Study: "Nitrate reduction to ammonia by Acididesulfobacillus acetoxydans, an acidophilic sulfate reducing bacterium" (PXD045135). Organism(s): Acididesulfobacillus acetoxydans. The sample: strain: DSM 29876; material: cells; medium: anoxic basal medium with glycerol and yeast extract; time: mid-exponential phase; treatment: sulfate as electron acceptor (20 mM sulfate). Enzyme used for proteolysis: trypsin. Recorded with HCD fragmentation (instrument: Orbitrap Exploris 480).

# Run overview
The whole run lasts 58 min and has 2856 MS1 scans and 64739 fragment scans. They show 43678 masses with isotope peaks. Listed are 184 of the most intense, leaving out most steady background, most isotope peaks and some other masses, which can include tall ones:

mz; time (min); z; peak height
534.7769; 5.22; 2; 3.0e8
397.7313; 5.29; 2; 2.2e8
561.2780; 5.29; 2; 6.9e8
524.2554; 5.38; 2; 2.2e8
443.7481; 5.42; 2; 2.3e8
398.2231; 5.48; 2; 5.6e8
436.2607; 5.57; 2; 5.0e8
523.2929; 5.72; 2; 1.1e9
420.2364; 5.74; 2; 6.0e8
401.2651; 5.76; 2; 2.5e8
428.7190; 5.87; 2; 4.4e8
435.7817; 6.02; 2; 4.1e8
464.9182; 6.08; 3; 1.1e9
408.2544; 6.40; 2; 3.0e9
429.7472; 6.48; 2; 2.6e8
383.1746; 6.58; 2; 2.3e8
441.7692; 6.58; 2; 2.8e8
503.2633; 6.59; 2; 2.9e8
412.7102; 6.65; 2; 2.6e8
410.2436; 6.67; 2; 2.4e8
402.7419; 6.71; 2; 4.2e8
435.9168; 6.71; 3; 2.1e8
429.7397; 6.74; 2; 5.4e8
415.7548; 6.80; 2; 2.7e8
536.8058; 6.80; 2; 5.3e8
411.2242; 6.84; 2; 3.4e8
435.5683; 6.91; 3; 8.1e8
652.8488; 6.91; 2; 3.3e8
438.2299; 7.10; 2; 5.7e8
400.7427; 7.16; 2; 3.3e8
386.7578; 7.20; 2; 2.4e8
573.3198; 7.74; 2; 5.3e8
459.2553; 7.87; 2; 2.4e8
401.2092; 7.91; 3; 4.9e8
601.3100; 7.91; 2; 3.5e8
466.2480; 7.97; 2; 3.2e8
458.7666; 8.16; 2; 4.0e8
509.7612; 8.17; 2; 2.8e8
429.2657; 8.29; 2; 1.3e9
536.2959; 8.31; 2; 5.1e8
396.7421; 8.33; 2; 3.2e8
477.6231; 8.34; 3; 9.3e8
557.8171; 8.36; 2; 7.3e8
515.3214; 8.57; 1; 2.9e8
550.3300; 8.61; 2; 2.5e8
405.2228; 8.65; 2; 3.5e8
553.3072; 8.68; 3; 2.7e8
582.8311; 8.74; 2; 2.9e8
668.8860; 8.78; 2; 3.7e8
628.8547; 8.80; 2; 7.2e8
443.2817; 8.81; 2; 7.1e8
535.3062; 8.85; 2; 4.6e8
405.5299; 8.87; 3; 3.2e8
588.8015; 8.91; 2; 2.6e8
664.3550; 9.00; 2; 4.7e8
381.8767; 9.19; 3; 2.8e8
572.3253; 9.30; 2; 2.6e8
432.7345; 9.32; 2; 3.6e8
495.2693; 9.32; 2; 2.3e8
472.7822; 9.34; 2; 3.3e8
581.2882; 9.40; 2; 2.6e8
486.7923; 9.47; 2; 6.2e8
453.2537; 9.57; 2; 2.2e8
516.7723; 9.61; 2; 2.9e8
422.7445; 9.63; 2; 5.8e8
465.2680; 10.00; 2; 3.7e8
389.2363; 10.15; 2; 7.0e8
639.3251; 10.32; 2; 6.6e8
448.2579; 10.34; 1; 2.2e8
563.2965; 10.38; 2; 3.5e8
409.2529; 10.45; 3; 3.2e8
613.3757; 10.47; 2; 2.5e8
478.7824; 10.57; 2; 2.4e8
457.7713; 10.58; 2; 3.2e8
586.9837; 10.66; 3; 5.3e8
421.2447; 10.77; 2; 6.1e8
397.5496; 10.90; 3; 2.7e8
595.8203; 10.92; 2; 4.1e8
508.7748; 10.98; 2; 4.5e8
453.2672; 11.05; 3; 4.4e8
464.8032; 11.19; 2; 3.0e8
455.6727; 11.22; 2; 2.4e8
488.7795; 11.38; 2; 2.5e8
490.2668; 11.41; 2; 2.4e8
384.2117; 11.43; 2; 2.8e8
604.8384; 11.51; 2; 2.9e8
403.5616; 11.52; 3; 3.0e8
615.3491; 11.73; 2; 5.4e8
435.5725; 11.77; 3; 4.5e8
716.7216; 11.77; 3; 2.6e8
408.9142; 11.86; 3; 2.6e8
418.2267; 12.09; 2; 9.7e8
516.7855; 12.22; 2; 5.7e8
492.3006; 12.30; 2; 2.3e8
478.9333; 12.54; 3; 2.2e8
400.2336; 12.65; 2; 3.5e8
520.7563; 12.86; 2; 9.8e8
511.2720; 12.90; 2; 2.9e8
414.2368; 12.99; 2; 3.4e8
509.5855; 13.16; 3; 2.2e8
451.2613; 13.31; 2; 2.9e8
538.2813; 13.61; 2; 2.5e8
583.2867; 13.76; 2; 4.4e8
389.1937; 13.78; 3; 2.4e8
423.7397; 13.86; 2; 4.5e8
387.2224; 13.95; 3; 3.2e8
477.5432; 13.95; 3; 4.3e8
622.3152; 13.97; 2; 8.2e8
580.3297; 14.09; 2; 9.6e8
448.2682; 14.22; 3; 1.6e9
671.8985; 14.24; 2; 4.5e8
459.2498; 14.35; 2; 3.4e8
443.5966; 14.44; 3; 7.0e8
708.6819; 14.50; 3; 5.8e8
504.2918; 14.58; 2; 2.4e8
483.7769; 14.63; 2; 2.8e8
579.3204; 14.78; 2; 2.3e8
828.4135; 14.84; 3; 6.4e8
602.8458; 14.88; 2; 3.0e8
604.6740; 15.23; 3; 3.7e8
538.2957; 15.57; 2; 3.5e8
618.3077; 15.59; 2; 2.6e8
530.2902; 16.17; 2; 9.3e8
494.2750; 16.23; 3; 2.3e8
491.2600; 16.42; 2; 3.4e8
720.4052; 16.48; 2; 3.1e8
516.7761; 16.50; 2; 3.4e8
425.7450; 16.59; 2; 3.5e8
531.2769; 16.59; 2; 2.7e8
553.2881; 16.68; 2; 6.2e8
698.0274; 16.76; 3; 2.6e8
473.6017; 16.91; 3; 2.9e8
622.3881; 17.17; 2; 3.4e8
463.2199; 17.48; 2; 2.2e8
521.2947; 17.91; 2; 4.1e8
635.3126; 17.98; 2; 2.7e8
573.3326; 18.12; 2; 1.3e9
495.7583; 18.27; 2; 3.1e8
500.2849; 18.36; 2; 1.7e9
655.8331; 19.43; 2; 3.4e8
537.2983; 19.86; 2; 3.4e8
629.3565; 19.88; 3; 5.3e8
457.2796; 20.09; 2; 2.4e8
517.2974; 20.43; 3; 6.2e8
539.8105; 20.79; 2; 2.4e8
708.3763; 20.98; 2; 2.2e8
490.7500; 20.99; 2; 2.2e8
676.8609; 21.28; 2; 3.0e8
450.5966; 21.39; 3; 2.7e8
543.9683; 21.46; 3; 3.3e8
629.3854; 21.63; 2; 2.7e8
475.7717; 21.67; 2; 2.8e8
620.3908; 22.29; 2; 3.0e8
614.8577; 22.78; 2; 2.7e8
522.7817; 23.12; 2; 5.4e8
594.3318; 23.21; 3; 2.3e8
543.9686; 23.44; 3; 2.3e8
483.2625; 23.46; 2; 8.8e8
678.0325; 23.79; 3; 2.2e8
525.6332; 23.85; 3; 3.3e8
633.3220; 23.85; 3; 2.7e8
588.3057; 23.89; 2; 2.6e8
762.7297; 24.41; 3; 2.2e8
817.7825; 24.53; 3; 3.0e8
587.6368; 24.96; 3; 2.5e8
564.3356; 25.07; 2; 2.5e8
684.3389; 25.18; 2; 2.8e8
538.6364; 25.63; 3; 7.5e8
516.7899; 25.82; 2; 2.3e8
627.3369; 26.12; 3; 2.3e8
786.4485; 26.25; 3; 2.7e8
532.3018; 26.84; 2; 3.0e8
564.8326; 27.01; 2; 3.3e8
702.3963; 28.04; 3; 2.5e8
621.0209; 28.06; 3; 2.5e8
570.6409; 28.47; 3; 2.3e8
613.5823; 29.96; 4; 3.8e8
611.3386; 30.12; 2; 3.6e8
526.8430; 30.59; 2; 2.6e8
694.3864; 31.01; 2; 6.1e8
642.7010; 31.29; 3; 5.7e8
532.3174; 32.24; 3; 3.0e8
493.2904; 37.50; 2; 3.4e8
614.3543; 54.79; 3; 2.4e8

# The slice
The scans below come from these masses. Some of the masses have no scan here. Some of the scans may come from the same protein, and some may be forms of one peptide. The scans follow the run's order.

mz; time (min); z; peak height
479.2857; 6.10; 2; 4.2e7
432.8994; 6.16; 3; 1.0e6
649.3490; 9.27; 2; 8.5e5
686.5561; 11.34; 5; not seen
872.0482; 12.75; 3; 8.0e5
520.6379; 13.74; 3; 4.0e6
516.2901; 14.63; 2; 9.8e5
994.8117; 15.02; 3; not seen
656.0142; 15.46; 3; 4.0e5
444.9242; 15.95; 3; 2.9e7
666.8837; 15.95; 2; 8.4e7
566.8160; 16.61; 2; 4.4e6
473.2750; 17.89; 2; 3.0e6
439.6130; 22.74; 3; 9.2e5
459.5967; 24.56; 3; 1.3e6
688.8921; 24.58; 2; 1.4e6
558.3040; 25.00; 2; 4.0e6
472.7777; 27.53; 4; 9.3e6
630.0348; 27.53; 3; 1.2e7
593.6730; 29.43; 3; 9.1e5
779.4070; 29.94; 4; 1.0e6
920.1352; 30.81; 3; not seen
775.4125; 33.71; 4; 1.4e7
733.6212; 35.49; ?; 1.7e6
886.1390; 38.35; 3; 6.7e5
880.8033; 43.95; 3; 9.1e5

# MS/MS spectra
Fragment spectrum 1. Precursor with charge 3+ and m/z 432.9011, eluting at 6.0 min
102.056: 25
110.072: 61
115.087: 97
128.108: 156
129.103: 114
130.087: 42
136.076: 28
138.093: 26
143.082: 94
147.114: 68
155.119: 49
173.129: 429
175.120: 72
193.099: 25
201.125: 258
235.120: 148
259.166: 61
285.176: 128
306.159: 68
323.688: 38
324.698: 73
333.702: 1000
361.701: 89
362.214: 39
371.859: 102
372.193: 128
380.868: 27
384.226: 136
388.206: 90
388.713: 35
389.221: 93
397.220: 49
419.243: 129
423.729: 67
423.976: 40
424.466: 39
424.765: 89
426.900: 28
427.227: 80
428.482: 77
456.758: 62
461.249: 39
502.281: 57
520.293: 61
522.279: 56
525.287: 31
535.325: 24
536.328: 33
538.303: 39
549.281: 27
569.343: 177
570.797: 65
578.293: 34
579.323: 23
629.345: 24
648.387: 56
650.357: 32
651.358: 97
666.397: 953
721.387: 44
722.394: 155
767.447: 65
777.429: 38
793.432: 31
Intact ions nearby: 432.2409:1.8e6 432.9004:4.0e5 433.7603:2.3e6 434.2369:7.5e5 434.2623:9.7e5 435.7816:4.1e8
Assignments: 175.120 y1 +R | 259.166 y4^2+ +SVR | 323.688 y5^2+ +E | 388.206 y6^2+ +E | 570.797 y9^2+ +HID | 380.868 y9^3+ | 522.279 b4 | 629.345 y5-NH3 | 426.900 parent-H2O^3+ | 427.227 parent-NH3^3+ | 102.056 immonium E | 110.072 immonium H
Proposed peptide: RHIDEESVRR
Chance of being right: 0.90
Source protein: N-(5'-phosphoribosyl)anthranilate isomerase (trpF, A0A8S0WZN8)

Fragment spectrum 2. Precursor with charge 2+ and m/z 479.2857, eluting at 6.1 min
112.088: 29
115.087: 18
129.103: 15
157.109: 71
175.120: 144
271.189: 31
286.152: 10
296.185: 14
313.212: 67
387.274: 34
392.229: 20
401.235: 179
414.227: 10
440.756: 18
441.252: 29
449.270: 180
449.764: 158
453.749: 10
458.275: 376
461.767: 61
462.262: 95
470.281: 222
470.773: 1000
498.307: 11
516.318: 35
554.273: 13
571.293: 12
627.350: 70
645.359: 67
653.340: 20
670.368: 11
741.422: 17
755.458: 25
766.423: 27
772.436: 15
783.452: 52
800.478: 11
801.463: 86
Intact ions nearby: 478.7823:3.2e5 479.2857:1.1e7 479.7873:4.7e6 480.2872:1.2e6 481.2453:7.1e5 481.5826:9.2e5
Assignments: 175.120 y1 +R | 387.274 y3 +VL | 516.318 y4 +E | 645.359 y5 +E | 801.463 y6 +R | 401.235 y6^2+ | 313.212 b2 +RR | 571.293 b4 +EE | 286.152 b4^2+ | 670.368 b5 +V | 783.452 b6 +L | 392.229 b6^2+ | 157.109 y1-H2O | 498.307 y4-H2O | 627.350 y5-H2O | 296.185 b2-NH3 | 554.273 b4-NH3 | 653.340 b5-NH3 | 766.423 b6-NH3 | 755.458 a6 | 470.281 parent-H2O^2+ | 470.773 parent-NH3^2+ | 112.088 immonium R-NH3
Proposed peptide: RREEVLR
Chance of being right: 0.99
Source protein: HD/PDEase domain protein (DEACI_2523, A0A8S0VXF6)

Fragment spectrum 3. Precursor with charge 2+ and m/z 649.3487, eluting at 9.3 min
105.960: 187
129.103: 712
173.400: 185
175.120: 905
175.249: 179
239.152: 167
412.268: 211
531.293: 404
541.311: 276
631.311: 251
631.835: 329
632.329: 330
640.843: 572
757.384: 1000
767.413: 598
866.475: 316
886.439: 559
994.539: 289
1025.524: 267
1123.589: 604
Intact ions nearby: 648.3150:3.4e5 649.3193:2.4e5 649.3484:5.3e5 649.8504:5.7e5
Assignments: 175.120 y1 +R | 531.293 y4 +VQE | 757.384 y6 +PE | 886.439 y7 +E | 412.268 b4 | 541.311 b5 +E | 767.413 b7 +PE | 866.475 b8 +V | 994.539 b9 +Q | 1123.589 b10 +E | 1025.524 y8-NH3 | 129.103 a2 | 640.843 parent-NH3^2+
Proposed peptide: GVVREPEVQER
Chance of being right: 0.99
Source protein: 16S/23S rRNA (Cytidine-2'-O)-methyltransferase TlyA (DEACI_2521, A0A8S0WZQ7)

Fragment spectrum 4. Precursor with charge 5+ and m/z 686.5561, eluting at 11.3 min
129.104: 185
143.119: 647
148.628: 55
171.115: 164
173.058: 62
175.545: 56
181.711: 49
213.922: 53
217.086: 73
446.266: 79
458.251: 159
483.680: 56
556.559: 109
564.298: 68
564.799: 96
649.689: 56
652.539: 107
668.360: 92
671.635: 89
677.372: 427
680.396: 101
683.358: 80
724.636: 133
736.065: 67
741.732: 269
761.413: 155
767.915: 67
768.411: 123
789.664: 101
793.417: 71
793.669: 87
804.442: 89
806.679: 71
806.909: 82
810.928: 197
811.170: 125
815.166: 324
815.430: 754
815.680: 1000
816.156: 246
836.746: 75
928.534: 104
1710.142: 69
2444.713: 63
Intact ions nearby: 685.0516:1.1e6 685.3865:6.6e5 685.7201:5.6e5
Assignments: no ion series assigned
Proposed peptide: no peptide assigned

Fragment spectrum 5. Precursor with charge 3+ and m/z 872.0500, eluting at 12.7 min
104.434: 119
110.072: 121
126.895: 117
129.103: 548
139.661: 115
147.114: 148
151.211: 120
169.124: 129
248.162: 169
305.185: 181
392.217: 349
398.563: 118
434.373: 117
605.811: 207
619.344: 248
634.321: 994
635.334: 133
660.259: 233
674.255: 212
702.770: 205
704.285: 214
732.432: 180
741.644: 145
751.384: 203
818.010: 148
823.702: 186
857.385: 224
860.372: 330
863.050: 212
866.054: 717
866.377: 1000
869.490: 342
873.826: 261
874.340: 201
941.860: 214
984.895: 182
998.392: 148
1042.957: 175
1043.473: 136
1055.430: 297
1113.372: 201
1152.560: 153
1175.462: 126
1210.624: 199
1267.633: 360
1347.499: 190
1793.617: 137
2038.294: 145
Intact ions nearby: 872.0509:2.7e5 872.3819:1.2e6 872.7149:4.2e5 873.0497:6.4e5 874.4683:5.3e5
Assignments: no ion series assigned
Proposed peptide: unknown

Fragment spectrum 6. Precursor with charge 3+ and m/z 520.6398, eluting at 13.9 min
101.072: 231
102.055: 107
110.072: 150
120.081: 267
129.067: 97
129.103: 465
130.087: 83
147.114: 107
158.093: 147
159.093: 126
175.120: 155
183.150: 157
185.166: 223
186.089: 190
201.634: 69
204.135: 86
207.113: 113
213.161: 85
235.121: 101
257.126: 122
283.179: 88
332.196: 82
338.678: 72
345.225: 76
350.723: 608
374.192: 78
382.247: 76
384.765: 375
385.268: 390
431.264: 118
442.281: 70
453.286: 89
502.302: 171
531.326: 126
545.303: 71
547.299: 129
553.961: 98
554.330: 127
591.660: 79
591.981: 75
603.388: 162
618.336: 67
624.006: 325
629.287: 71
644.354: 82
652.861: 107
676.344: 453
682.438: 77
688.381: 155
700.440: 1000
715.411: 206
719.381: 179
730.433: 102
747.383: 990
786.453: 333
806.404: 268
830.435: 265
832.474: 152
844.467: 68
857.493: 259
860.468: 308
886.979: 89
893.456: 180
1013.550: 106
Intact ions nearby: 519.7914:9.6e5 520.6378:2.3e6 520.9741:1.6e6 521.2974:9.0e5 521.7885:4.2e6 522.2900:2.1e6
Assignments: 147.114 y1 +K | 603.388 y6 | 700.440 y7 +P | 350.723 y7^2+ | 547.299 b5 | 676.344 b6 +E | 338.678 b6^2+ | 747.383 b7 +A | 374.192 b7^2+ | 860.468 b8 +L | 129.103 y1-H2O | 130.087 y1-NH3 | 832.474 a8 | 283.179 internal PGK | 382.247 internal PGKV | 453.286 internal PGKVA | 554.330 internal PGKVAT | 102.055 immonium E | 120.081 immonium F
Proposed peptide: ARTFAEALPGKVATK
Chance of being right: 0.90
Source protein: HD/PDEase domain protein (DEACI_2523, A0A8S0VXF6)
Probably mixed in: GAEHPHLAQKPEVWAVQGK [z=4] - 129.067 b2 | 204.135 y2 | 332.196 y3 | 431.264 y4 | 502.302 y5 | 629.287 b6 | 688.381 y6 | 1013.550 y9

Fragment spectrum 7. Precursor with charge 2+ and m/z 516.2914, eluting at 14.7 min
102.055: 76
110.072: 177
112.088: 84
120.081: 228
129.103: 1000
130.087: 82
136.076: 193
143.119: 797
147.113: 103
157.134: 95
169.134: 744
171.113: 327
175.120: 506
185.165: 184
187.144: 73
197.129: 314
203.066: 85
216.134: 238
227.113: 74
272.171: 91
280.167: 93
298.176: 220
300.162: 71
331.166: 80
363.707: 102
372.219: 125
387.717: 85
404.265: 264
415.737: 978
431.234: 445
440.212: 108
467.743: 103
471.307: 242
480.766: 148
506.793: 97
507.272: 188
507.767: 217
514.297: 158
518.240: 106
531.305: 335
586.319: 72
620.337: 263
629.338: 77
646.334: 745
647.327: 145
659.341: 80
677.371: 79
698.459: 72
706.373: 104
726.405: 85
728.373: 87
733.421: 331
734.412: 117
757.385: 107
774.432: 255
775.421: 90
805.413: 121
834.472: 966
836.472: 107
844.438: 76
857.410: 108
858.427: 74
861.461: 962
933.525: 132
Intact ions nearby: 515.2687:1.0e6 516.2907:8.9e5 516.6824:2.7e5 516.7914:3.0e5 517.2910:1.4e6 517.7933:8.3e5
Assignments: 175.120 y1 +R | 531.305 y4 +WLG | 646.334 y5 +D | 774.432 y6 +K | 387.717 y6^2+ | 861.461 y7 +S | 431.234 y7^2+ | 480.766 y8^2+ +V | 171.113 b2 +AV | 844.438 y7-NH3 | 143.119 a2 | 112.088 immonium R-NH3
Proposed peptide: AVSKDWLGR
Chance of being right: 0.99
Source protein: serine-type D-Ala-D-Ala carboxypeptidase (DEACI_0967, A0A8S0X6H8)

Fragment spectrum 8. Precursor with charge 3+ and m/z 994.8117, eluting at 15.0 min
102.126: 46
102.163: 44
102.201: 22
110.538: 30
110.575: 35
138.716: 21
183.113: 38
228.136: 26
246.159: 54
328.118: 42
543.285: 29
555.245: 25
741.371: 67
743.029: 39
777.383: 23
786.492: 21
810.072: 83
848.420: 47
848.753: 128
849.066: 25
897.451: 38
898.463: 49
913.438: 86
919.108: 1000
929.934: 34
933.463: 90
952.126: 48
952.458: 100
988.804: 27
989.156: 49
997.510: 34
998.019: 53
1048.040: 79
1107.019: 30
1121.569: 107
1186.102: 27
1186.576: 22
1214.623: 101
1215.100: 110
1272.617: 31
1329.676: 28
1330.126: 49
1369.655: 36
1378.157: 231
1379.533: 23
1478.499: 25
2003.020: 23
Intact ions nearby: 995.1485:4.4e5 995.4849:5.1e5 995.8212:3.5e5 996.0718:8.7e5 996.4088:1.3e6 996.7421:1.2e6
Assignments: 246.159 y2 +AR | 543.285 y5 +PAE | 897.451 y9 | 741.371 y14^2+ | 933.463 y18^2+ | 997.510 y19^2+ +K | 1048.040 y20^2+ +T | 1121.569 y21^2+ +F | 1186.102 y22^2+ +E | 1214.623 y23^2+ +G | 1378.157 y26^2+ +PDD | 919.108 y26^3+ | 952.126 y27^3+ +V | 228.136 b3 +AGV | 555.245 b6 +PDD | 1369.655 y26-NH3^2+ | 988.804 parent-H2O^3+ | 989.156 parent-NH3^3+ | 328.118 internal PDD | 952.458 y27^3+ iso1 | 998.019 y19^2+ iso1
Proposed peptide: AGVPDDGEFTKAQNAPTRTEPAGEPAEAR
Chance of being right: 0.90
Source protein: histidine kinase (DEACI_3346, A0A8S0XZY9)

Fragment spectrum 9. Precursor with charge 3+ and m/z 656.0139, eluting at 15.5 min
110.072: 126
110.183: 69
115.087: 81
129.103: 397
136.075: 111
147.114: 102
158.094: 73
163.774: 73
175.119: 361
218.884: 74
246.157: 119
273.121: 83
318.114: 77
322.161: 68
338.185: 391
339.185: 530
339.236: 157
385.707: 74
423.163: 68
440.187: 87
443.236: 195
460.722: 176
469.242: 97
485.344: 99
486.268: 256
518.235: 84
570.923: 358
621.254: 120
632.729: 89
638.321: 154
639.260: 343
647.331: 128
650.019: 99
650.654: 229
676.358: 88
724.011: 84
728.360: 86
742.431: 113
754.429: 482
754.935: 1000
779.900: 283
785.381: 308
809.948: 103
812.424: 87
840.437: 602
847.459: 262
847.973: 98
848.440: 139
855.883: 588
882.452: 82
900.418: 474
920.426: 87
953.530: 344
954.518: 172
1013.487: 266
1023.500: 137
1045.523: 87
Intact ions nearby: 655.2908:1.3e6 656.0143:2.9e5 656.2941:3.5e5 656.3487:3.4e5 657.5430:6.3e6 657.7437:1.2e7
Assignments: 175.119 y1 +R | 486.268 y4 +PVD | 728.360 y6 +NQ | 785.381 y7 +G | 900.418 y8 +D | 1013.487 y9 +I | 840.437 b9 | 953.530 b10 +I | 158.094 y1-NH3 | 273.121 y2-NH3 | 469.242 y4-NH3 | 882.452 y17-H2O^2+
Proposed peptide: ALGRGENAAIIDGNQPVDR
Chance of being right: 0.90
Source protein: Thymidylate kinase (tmk, A0A8S0XWQ5)

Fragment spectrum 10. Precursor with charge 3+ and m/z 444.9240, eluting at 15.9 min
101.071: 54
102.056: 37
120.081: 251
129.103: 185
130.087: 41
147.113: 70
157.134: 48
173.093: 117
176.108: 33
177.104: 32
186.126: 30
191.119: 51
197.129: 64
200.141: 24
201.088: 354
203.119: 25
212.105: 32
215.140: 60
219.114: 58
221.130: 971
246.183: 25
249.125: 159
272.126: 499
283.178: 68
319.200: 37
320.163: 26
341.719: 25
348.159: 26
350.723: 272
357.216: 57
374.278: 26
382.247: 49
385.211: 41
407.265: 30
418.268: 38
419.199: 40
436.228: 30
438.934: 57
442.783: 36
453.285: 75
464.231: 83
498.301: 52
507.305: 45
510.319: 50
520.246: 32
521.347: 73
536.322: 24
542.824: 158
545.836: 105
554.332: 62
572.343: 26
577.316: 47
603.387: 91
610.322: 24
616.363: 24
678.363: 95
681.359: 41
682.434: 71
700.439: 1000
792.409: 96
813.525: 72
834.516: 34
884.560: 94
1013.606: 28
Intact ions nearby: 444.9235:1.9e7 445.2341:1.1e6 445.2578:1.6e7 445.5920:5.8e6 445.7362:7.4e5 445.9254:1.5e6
Relative to scan 6, this peptide measures about 227.15 Da lighter. Shared peaks include that scan's y1, y6, y7 and y7^2+. Moved by the same mass: scan 6's b7 to 520.246 (b5 here).
Assignments: 147.113 y1 +K | 319.200 y3 +AT | 418.268 y4 +V | 603.387 y6 +GK | 700.439 y7 +P | 350.723 y7^2+ | 813.525 y8 +L | 407.265 y8^2+ | 884.560 y9 +A | 442.783 y9^2+ | 1013.606 y10 +E | 507.305 y10^2+ | 542.824 y11^2+ +A | 616.363 y12^2+ +F | 249.125 b2 +TF | 320.163 b3 +A | 520.246 b5 +EA | 129.103 y1-H2O | 130.087 y1-NH3 | 682.434 y7-H2O | 341.719 y7-H2O^2+ | 498.301 y10-H2O^2+ | 221.130 a2 | 173.093 internal AT | 186.126 internal GK | 191.119 internal FA-CO | 201.088 internal AE | 219.114 internal FA | 272.126 internal AEA | 283.178 internal PGK | 348.159 internal FAE | 382.247 internal PGKV | 385.211 internal AEAL | 453.285 internal PGKVA | 554.332 internal PGKVAT | 102.056 immonium E | 120.081 immonium F
Proposed peptide: TFAEALPGKVATK
Chance of being right: 0.99
Source protein: HD/PDEase domain protein (DEACI_2523, A0A8S0VXF6)

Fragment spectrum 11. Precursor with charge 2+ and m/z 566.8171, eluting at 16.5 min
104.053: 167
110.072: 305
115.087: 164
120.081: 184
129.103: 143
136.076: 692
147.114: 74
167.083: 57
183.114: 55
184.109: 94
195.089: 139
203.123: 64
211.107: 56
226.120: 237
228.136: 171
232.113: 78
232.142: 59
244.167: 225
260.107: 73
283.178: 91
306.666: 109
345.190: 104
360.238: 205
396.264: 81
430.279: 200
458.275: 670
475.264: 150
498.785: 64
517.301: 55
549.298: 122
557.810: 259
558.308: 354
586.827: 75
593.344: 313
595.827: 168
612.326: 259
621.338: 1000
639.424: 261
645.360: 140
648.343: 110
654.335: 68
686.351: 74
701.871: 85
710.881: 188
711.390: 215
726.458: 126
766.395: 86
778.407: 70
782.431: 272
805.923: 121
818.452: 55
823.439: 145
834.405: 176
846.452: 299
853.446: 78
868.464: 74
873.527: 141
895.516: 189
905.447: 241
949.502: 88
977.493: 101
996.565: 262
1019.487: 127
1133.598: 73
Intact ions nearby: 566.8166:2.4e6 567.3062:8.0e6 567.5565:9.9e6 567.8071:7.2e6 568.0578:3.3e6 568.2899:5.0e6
Assignments: 147.114 y1 +K | 244.167 y2 +P | 639.424 y6 | 726.458 y7 +S | 873.527 y8 +F | 260.107 b2 +QM | 129.103 y1-H2O | 232.113 a2 | 557.810 parent-H2O^2+ | 558.308 parent-NH3^2+ | 104.053 immonium M | 120.081 immonium F
Proposed peptide: QMFSPGKLPK
Chance of being right: 0.99
Source protein: HD/PDEase domain protein (DEACI_2523, A0A8S0VXF6)
Probably mixed in: RSTIYPQMVGHTIAVHDGRK [z=4] - 345.190 b3 | 360.238 y3 | 458.275 b4 | 475.264 y4 | 612.326 y5 | 621.338 b5 | 711.390 y6 | 782.431 y7 | 846.452 b7 | 895.516 y8 | 977.493 b8 | 996.565 y9

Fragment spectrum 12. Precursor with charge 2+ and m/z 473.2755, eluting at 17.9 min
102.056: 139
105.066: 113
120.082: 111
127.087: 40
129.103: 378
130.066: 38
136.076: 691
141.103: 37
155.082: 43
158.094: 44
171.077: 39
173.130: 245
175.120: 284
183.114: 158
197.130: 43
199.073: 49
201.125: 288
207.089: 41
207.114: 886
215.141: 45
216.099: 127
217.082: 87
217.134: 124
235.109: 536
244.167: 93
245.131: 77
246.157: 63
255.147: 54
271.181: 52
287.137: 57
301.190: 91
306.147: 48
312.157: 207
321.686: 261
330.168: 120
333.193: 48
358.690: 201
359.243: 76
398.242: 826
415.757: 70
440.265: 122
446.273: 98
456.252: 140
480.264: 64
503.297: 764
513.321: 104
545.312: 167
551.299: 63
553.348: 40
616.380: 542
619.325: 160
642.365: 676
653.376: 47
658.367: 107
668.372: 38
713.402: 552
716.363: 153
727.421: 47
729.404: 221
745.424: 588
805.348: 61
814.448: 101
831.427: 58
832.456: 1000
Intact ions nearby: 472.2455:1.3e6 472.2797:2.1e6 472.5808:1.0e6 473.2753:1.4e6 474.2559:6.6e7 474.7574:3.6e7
Assignments: 175.120 y1 +R | 246.157 y2 +A | 359.243 y3 +L | 446.273 y4 +S | 503.297 y5 +G | 616.380 y6 +L | 745.424 y7 +E | 832.456 y8 +S | 201.125 b2 +IS | 330.168 b3 +E | 158.094 y1-NH3 | 727.421 y7-H2O | 814.448 y8-H2O | 183.114 b2-H2O | 312.157 b3-H2O | 173.130 a2 | 102.056 immonium E
Proposed peptide: ISELGSLAR
Chance of being right: 0.99
Source protein: Glutamate 5-kinase (proB, A0A8S0WYT8)
Probably mixed in: AYAPFPGPK [z=2] - 235.109 b2 | 244.167 y2 | 301.190 y3 | 306.147 b3 | 398.242 y4 | 545.312 y5 | 642.365 y6 | 713.402 y7

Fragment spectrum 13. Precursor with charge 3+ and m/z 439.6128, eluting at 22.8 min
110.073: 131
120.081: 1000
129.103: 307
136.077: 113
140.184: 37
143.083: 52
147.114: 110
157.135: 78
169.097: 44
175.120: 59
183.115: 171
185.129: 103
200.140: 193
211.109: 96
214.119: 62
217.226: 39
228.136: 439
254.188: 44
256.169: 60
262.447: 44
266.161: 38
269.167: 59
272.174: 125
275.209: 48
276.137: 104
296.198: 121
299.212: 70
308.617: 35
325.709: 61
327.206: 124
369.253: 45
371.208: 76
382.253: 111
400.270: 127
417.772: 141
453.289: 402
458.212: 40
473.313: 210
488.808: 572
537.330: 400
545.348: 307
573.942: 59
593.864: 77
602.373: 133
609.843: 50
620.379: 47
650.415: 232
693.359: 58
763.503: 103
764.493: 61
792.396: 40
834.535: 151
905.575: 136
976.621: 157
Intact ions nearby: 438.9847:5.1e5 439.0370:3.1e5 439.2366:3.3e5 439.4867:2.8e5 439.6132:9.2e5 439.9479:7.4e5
Assignments: 175.120 y1 +R | 272.174 y2 +P | 400.270 y3 +K | 537.330 y4 +H | 269.167 y4^2+ | 650.415 y5 +L | 325.709 y5^2+ | 763.503 y6 +L | 382.253 y6^2+ | 834.535 y7 +A | 417.772 y7^2+ | 905.575 y8 +A | 453.289 y8^2+ | 976.621 y9 +A | 488.808 y9^2+ | 545.348 y10^2+ +I | 602.373 y11^2+ +N | 228.136 b2 +LN | 593.864 y11-NH3^2+ | 211.109 b2-NH3 | 200.140 a2 | 143.083 internal AA | 157.135 internal IA-CO | 185.129 internal IA | 214.119 internal AAA | 256.169 internal IAA | 266.161 internal HK | 327.206 internal IAAA | 369.253 internal AALL | 110.073 immonium H
Proposed peptide: LNIAAALLHKPR
Chance of being right: 0.99
Source protein: ABC transporter (DEACI_0905, A0A8S0XCN9)

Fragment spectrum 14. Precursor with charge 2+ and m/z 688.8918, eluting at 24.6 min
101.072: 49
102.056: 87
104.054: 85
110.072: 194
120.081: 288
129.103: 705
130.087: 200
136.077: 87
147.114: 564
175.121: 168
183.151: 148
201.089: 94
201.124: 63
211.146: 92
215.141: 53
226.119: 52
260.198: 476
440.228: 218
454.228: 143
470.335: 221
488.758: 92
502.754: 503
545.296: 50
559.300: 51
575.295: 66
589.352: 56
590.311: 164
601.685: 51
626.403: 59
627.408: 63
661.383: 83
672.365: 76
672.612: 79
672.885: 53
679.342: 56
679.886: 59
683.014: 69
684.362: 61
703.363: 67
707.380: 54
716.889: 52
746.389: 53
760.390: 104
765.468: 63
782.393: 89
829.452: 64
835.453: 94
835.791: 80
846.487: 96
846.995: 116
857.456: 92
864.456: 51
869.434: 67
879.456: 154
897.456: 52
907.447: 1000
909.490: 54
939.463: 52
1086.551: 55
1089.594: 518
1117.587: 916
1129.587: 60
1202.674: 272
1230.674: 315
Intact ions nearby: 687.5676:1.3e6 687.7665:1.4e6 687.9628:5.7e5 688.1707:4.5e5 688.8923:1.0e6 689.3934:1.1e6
Assignments: 147.114 y1 +K | 260.198 y2 +I | 470.335 y4 +PI | 201.089 b2 +AE | 575.295 b5 +AFR | 703.363 b7 +GA | 907.447 b9 +GF | 454.228 b9^2+ | 502.754 b10^2+ +P | 1117.587 b11 +I | 559.300 b11^2+ | 1230.674 b12 +I | 129.103 y1-H2O | 130.087 y1-NH3 | 879.456 a9 | 1089.594 a11 | 1202.674 a12 | 679.886 parent-H2O^2+ | 183.151 internal PI-CO | 211.146 internal PI | 102.056 immonium E | 120.081 immonium F
Proposed peptide: AEAFRGAGFPIIK
Chance of being right: 0.99
Source protein: N-(5'-phosphoribosyl)anthranilate isomerase (trpF, A0A8S0WZN8)

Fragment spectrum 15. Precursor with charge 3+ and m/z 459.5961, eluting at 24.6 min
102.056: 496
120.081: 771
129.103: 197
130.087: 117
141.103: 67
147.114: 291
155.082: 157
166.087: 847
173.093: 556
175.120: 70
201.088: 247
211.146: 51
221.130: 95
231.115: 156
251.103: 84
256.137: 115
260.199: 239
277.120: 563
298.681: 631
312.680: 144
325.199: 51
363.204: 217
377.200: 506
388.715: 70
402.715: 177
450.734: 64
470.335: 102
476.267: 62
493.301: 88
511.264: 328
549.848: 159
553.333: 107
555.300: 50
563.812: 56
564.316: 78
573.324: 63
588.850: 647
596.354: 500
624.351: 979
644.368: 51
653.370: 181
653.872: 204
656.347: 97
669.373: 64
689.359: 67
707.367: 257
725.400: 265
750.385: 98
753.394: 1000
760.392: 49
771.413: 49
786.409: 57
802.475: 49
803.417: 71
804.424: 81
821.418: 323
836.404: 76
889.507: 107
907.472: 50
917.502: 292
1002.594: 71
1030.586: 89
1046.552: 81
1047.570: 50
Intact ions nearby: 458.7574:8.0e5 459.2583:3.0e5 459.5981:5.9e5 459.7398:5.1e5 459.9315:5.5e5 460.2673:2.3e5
The same neutral mass as scan 14, at another charge and at about the same time. The peaks in common include scan 14's b2, y1, y2 and y4.
Assignments: 147.114 y1 +K | 260.199 y2 +I | 470.335 y4 +PI | 802.475 y8 | 553.333 y10^2+ +FR | 588.850 y11^2+ +A | 653.370 y12^2+ +E | 201.088 b2 +AE | 129.103 y1-H2O | 130.087 y1-NH3 | 644.368 y12-H2O^2+ | 173.093 a2 | 102.056 immonium E | 120.081 immonium F | 653.872 y12^2+ iso1
Proposed peptide: AEAFRGAGFPIIK
Chance of being right: 0.99
Source protein: N-(5'-phosphoribosyl)anthranilate isomerase (trpF, A0A8S0WZN8)

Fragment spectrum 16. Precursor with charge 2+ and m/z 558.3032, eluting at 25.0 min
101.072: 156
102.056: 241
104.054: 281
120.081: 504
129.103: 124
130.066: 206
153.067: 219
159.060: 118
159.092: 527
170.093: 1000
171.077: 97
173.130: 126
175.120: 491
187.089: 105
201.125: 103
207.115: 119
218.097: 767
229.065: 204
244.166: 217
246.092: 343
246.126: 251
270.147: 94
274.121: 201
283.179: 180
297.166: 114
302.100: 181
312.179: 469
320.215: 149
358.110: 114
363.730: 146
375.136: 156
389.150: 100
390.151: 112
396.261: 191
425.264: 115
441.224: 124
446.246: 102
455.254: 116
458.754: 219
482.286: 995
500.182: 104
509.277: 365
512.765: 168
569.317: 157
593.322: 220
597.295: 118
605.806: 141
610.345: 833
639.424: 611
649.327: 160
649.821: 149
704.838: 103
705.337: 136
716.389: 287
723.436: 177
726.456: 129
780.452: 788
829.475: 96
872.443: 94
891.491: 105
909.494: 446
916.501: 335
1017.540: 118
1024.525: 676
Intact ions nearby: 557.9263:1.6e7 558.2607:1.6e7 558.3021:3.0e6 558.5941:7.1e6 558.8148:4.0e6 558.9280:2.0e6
Compared with scan 11, the neutral mass is about 17.03 Da lighter. Recurring here: scan 11's y2, y6 and y7.
Assignments: 244.166 y2 +PK | 639.424 y6 | 320.215 y6^2+ | 726.456 y7 +S | 363.730 y7^2+ | 390.151 b3 +(-17.03)-QMF | 872.443 b8 | 129.103 y1-H2O | 101.072 immonium Q | 104.054 immonium M | 120.081 immonium F
Proposed peptide: (-17.03)-QMFSPGKLPK
Chance of being right: 0.90
Source protein: HD/PDEase domain protein (DEACI_2523, A0A8S0VXF6)
Probably mixed in: NMESWDEGLQGIHR [z=3] - 175.120 y1 | 246.092 b2 | 312.179 y2 | 375.136 b3 | 425.264 y3 | 482.286 y4 | 610.345 y5 | 723.436 y6 | 780.452 y7 | 909.494 y8 | 1024.525 y9

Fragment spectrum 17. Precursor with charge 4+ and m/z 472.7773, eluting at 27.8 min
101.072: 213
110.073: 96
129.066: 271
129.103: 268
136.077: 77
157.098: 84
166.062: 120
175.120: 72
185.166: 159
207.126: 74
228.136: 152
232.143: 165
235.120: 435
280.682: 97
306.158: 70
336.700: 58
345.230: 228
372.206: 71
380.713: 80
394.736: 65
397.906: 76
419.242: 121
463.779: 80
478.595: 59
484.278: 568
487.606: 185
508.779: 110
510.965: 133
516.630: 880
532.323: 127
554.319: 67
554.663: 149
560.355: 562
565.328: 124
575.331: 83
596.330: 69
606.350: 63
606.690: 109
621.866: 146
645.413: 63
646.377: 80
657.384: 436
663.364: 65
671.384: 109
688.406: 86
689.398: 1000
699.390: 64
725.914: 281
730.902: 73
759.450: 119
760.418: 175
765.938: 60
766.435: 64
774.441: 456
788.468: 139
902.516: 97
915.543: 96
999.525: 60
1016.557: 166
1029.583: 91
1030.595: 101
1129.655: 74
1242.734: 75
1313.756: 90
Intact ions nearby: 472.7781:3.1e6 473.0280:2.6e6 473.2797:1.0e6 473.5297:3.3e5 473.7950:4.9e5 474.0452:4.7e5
Assignments: 175.120 y1 +R | 232.143 y2 +G | 345.230 y3 +L | 560.355 y5 +SK | 280.682 y5^2+ | 689.398 y6 +E | 788.468 y7 +V | 394.736 y7^2+ | 902.516 y8 +N | 1016.557 y9 +N | 508.779 y9^2+ | 1129.655 y10 +I | 565.328 y10^2+ | 1242.734 y11 +L | 621.866 y11^2+ | 1313.756 y12 +A | 657.384 y12^2+ | 725.914 y13^2+ +H | 484.278 y13^3+ | 774.441 y14^2+ +P | 516.630 y14^3+ | 554.319 y15^3+ +L | 606.350 y17^3+ +GV | 129.066 b2 +AG | 228.136 b3 +V | 575.331 b6 +LPH | 646.377 b7 +A | 759.450 b8 +L | 671.384 y6-H2O | 999.525 y9-NH3 | 765.938 y14-NH3^2+ | 699.390 b14-H2O^2+ | 101.072 a2 | 129.103 internal GV-CO | 157.098 internal GV | 207.126 internal PH-CO | 235.120 internal PH | 306.158 internal PHA | 419.242 internal LPHA | 532.323 internal PHALI | 110.073 immonium H | 766.435 y14-NH3^2+ iso1
Proposed peptide: AGVLPHALINNVESKLGR
Chance of being right: 0.99
Source protein: methylaspartate ammonia-lyase (DEACI_0128, A0A8S0WDS4)

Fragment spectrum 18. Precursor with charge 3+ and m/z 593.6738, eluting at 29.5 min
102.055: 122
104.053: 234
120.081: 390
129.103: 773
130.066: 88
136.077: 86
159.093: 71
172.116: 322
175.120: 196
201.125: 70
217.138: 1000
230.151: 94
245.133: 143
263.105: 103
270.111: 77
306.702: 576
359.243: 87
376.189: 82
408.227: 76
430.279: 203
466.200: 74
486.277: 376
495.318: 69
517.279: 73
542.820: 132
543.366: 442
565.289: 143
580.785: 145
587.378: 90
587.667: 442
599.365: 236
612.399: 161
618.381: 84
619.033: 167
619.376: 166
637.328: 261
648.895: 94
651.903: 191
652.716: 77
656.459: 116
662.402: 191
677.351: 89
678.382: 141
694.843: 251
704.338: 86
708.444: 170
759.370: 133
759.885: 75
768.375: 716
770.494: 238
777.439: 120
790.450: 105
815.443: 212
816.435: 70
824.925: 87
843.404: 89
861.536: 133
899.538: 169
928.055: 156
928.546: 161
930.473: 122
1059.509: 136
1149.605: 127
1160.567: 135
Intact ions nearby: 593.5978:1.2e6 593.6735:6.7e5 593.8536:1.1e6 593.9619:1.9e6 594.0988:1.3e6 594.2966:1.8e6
Assignments: 175.120 y1 +R | 612.399 y5 | 306.702 y5^2+ | 486.277 y8^2+ +PFD | 542.820 y9^2+ +I | 599.365 y10^2+ +L | 648.895 y11^2+ +V | 466.200 b4-NH3 | 790.450 b7-H2O | 1149.605 b10-H2O | 587.667 parent-H2O^3+ | 102.055 immonium E | 120.081 immonium F
Proposed peptide: QPEQVLIPFDPALRR
Chance of being right: 0.99
Source protein: Uncharacterized protein (DEACI_0238, A0A8S0XCY4)
Probably mixed in: MIFDLTEDHIMMRK [z=3] - 245.133 b2 | 678.382 y5 | 815.443 y6 | 930.473 y7 | 1059.509 y8 | 1160.567 y9

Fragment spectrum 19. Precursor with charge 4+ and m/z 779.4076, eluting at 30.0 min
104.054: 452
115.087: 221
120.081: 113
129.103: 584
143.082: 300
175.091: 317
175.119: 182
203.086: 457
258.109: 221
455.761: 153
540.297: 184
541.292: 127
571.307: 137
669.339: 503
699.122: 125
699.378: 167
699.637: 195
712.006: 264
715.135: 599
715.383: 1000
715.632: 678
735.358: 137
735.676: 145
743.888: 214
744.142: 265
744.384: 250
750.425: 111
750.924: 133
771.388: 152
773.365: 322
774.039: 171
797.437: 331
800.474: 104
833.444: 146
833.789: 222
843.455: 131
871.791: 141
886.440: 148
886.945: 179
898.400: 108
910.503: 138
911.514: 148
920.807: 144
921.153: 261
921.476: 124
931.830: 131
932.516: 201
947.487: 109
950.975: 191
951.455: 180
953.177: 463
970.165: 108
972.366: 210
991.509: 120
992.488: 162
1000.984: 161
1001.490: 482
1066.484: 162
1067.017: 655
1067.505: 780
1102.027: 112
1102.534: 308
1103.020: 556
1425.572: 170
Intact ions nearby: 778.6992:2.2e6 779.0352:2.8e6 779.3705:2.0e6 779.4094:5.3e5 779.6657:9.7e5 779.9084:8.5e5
Assignments: 175.119 y1 +R | 750.425 y14^2+ | 843.455 y16^2+ +DA | 833.444 y23^3+ | 871.791 y24^3+ +D | 920.807 y25^3+ +F | 953.177 y26^3+ +P | 991.509 y27^3+ +D | 743.888 y27^4+ | 143.082 b2 +AA | 258.109 b3 +D | 886.440 b8 | 115.087 a2 | 104.054 immonium M | 120.081 immonium F | 744.142 y27^4+ iso1 | 750.924 y14^2+ iso1
Proposed peptide: AADPFDLRIEGPM(+15.99)DAGSKEGQLEALKALR
Chance of being right: 0.90
Source protein: methylaspartate ammonia-lyase (DEACI_0128, A0A8S0WDS4)

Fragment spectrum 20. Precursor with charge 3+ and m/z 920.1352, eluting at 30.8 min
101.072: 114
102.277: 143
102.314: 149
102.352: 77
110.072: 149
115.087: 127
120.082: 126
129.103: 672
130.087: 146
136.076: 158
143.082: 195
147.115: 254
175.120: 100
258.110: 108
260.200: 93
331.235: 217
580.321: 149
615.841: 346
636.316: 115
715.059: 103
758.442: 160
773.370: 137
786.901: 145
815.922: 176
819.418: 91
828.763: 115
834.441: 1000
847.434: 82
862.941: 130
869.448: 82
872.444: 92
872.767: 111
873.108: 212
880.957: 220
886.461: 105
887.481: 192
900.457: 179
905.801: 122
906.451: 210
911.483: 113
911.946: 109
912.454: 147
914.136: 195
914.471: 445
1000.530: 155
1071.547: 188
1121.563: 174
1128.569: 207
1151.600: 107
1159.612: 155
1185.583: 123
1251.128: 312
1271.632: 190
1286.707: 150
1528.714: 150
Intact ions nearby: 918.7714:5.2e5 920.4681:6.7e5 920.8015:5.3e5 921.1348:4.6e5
Compared with scan 19, this peptide measures about 356.22 Da lighter. Recurring here: scan 19's b2 and b3. Moved by the same mass, divided by the ion's charge: that scan's y27^3+ to 872.767 (y24^3+ here).
Assignments: 147.115 y1 +K | 260.200 y2 +L | 331.235 y3 +A | 758.442 y7 | 887.481 y8 +E | 1159.612 y11 +GSK | 580.321 y11^2+ | 615.841 y12^2+ +A | 815.922 y16^2+ | 1071.547 y20^2+ | 1251.128 y23^2+ +PFD | 872.767 y24^3+ +D | 143.082 b2 +AA | 258.110 b3 +D | 1128.569 b10 | 1185.583 b11 +G | 1528.714 b14 +PMD | 129.103 y1-H2O | 130.087 y1-NH3 | 115.087 a2 | 914.136 parent-H2O^3+ | 914.471 parent-NH3^3+ | 101.072 immonium Q | 120.082 immonium F | 873.108 y24^3+ iso1
Proposed peptide: AADPFDLRIEGPMDAGSKEGQLEALK
Chance of being right: 0.90
Source protein: methylaspartate ammonia-lyase (DEACI_0128, A0A8S0WDS4)

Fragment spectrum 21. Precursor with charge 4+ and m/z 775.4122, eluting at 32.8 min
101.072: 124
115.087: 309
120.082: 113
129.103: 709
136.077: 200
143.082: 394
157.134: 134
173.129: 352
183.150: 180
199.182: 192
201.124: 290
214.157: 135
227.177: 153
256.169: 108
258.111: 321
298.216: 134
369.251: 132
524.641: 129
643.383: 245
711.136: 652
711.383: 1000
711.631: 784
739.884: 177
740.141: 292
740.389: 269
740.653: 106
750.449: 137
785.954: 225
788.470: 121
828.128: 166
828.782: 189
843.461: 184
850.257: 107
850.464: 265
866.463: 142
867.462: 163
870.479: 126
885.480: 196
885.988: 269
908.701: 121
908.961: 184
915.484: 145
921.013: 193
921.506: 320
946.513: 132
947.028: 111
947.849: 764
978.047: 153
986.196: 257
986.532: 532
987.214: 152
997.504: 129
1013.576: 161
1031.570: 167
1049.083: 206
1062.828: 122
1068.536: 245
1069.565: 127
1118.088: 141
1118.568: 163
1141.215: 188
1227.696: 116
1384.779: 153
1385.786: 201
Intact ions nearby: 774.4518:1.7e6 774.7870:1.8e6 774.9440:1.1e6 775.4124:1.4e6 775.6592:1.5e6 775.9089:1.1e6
Compared with scan 19, this peptide measures about 15.98 Da lighter. Shared peaks include scan 19's b2, b3 and y16^2+. Shifted by that mass, divided by the ion's charge: scan 19's y23^3+ to 828.128, y24^3+ to 866.463, y25^3+ to 915.484, y26^3+ to 947.849, y27^3+ to 986.196.
Assignments: 1227.696 y11 | 750.449 y14^2+ +GSK | 785.954 y15^2+ +A | 843.461 y16^2+ +D | 828.128 y23^3+ | 866.463 y24^3+ +D | 915.484 y25^3+ +F | 947.849 y26^3+ +P | 711.136 y26^4+ | 986.196 y27^3+ +D | 143.082 b2 +AA | 258.111 b3 +D | 115.087 a2 | 101.072 immonium Q | 120.082 immonium F | 711.383 y26^4+ iso1 | 711.631 y26^4+ iso2 | 986.532 y27^3+ iso1
Proposed peptide: AADPFDLRIEGPMDAGSKEGQLEALKALR
Chance of being right: 0.90
Source protein: methylaspartate ammonia-lyase (DEACI_0128, A0A8S0WDS4)

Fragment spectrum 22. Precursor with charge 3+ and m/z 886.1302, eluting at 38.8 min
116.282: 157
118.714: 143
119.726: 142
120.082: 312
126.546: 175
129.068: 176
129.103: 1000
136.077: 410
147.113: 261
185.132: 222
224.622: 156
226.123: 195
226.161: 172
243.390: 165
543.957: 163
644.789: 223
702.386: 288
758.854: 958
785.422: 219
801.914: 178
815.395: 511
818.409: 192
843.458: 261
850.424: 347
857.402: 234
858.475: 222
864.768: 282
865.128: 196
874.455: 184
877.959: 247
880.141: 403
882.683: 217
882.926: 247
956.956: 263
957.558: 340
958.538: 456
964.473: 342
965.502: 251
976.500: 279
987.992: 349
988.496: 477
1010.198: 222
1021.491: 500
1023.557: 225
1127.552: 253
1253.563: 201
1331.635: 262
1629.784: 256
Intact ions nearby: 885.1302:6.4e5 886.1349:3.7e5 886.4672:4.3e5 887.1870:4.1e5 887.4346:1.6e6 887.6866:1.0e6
Assignments: 147.113 y1 +K | 964.473 y8 | 1127.552 y9 +Y | 1331.635 y11 +GF | 850.424 y15^2+ | 702.386 b6 | 957.558 b9 +LAA | 129.103 y1-H2O | 880.141 parent-H2O^3+ | 120.082 immonium F | 136.077 immonium Y
Proposed peptide: M(+15.99)KIVDVLAAPGLTGFYFDDQQAIK
Chance of being right: 0.90
Source protein: methylaspartate ammonia-lyase (DEACI_0128, A0A8S0WDS4)

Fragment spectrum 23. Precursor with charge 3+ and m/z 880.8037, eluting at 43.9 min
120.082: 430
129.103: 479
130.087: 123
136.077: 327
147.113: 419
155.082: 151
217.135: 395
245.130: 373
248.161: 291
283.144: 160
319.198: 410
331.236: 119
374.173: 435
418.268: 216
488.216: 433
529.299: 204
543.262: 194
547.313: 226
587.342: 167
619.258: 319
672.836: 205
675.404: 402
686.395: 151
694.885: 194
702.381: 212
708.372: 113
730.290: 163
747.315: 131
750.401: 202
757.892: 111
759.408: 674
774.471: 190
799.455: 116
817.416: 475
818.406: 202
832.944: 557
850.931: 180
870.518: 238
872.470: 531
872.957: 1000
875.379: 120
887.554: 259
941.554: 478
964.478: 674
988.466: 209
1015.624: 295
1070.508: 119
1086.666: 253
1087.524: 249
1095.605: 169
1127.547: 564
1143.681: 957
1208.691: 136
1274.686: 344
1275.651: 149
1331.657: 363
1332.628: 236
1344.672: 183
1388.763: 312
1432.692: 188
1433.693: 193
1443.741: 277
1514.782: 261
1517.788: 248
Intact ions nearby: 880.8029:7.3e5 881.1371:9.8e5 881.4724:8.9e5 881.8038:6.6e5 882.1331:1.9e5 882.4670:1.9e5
Against scan 22, the neutral mass is about 15.98 Da lighter. The peaks in common include scan 22's y1, y8 and y9. Moved by the same mass: scan 22's b6 to 686.395.
Assignments: 147.113 y1 +K | 331.236 y3 +AI | 702.381 y6 +DQQ | 817.416 y7 +D | 964.478 y8 +F | 1127.547 y9 +Y | 1432.692 y12 +TGF | 686.395 b6 | 870.518 b8 +LA | 941.554 b9 +A | 129.103 y1-H2O | 130.087 y1-NH3 | 120.082 immonium F | 136.077 immonium Y | 1433.693 y12 iso1
Proposed peptide: MKIVDVLAAPGLTGFYFDDQQAIK
Chance of being right: 0.99
Source protein: methylaspartate ammonia-lyase (DEACI_0128, A0A8S0WDS4)

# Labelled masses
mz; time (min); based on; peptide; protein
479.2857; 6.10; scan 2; RREEVLR; HD/PDEase domain protein (A0A8S0VXF6)
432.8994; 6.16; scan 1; RHIDEESVRR; trpF
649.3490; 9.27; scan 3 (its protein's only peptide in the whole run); GVVREPEVQER; 16S/23S rRNA (Cytidine-2'-O)-methyltransferase TlyA (A0A8S0WZQ7) (rests on one peptide)
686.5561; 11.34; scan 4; no label; -
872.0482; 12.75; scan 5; no label; -
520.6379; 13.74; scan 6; ARTFAEALPGKVATK; HD/PDEase domain protein (A0A8S0VXF6)
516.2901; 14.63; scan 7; AVSKDWLGR; serine-type D-Ala-D-Ala carboxypeptidase (A0A8S0X6H8)
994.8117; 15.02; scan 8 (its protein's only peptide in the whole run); AGVPDDGEFTKAQNAPTRTEPAGEPAEAR; histidine kinase (A0A8S0XZY9) (rests on one peptide)
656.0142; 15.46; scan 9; ALGRGENAAIIDGNQPVDR; tmk
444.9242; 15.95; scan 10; TFAEALPGKVATK; HD/PDEase domain protein (A0A8S0VXF6)
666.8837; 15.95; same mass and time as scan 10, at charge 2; TFAEALPGKVATK; HD/PDEase domain protein (A0A8S0VXF6)
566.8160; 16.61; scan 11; QMFSPGKLPK; HD/PDEase domain protein (A0A8S0VXF6)
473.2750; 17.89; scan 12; ISELGSLAR; proB
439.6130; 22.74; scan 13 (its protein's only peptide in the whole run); LNIAAALLHKPR; ABC transporter (A0A8S0XCN9) (rests on one peptide)
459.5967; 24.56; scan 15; AEAFRGAGFPIIK; trpF
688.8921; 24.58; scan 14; AEAFRGAGFPIIK; trpF
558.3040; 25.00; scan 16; (-17.03)-QMFSPGKLPK; HD/PDEase domain protein (A0A8S0VXF6)
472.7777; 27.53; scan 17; AGVLPHALINNVESKLGR; methylaspartate ammonia-lyase (A0A8S0WDS4)
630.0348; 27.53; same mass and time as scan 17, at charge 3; AGVLPHALINNVESKLGR; methylaspartate ammonia-lyase (A0A8S0WDS4)
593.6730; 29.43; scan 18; QPEQVLIPFDPALRR; Uncharacterized protein (A0A8S0XCY4)
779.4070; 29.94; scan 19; AADPFDLRIEGPM(+15.99)DAGSKEGQLEALKALR; methylaspartate ammonia-lyase (A0A8S0WDS4)
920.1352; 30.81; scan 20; AADPFDLRIEGPMDAGSKEGQLEALK; methylaspartate ammonia-lyase (A0A8S0WDS4)
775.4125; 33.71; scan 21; AADPFDLRIEGPMDAGSKEGQLEALKALR; methylaspartate ammonia-lyase (A0A8S0WDS4)
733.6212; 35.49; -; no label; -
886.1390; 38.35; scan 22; M(+15.99)KIVDVLAAPGLTGFYFDDQQAIK; methylaspartate ammonia-lyase (A0A8S0WDS4)
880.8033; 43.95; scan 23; MKIVDVLAAPGLTGFYFDDQQAIK; methylaspartate ammonia-lyase (A0A8S0WDS4)

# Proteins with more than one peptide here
- Scans 1, 14 and 15: 2 peptides of N-(5'-phosphoribosyl)anthranilate isomerase (trpF, A0A8S0WZN8). These scans cover residues 36-45 and 88-100 of its 218 residues.
- Scans 2, 6, 10, 11 and 16: 4 peptides of HD/PDEase domain protein (DEACI_2523, A0A8S0VXF6). These scans cover residues 83-92, 152-166 and 175-181 of its 196 residues.
- Scans 17, 19, 20, 21, 22 and 23: 4 peptides of methylaspartate ammonia-lyase (DEACI_0128, A0A8S0WDS4). These scans cover residues 1-24, 190-207 and 264-292 of its 425 residues.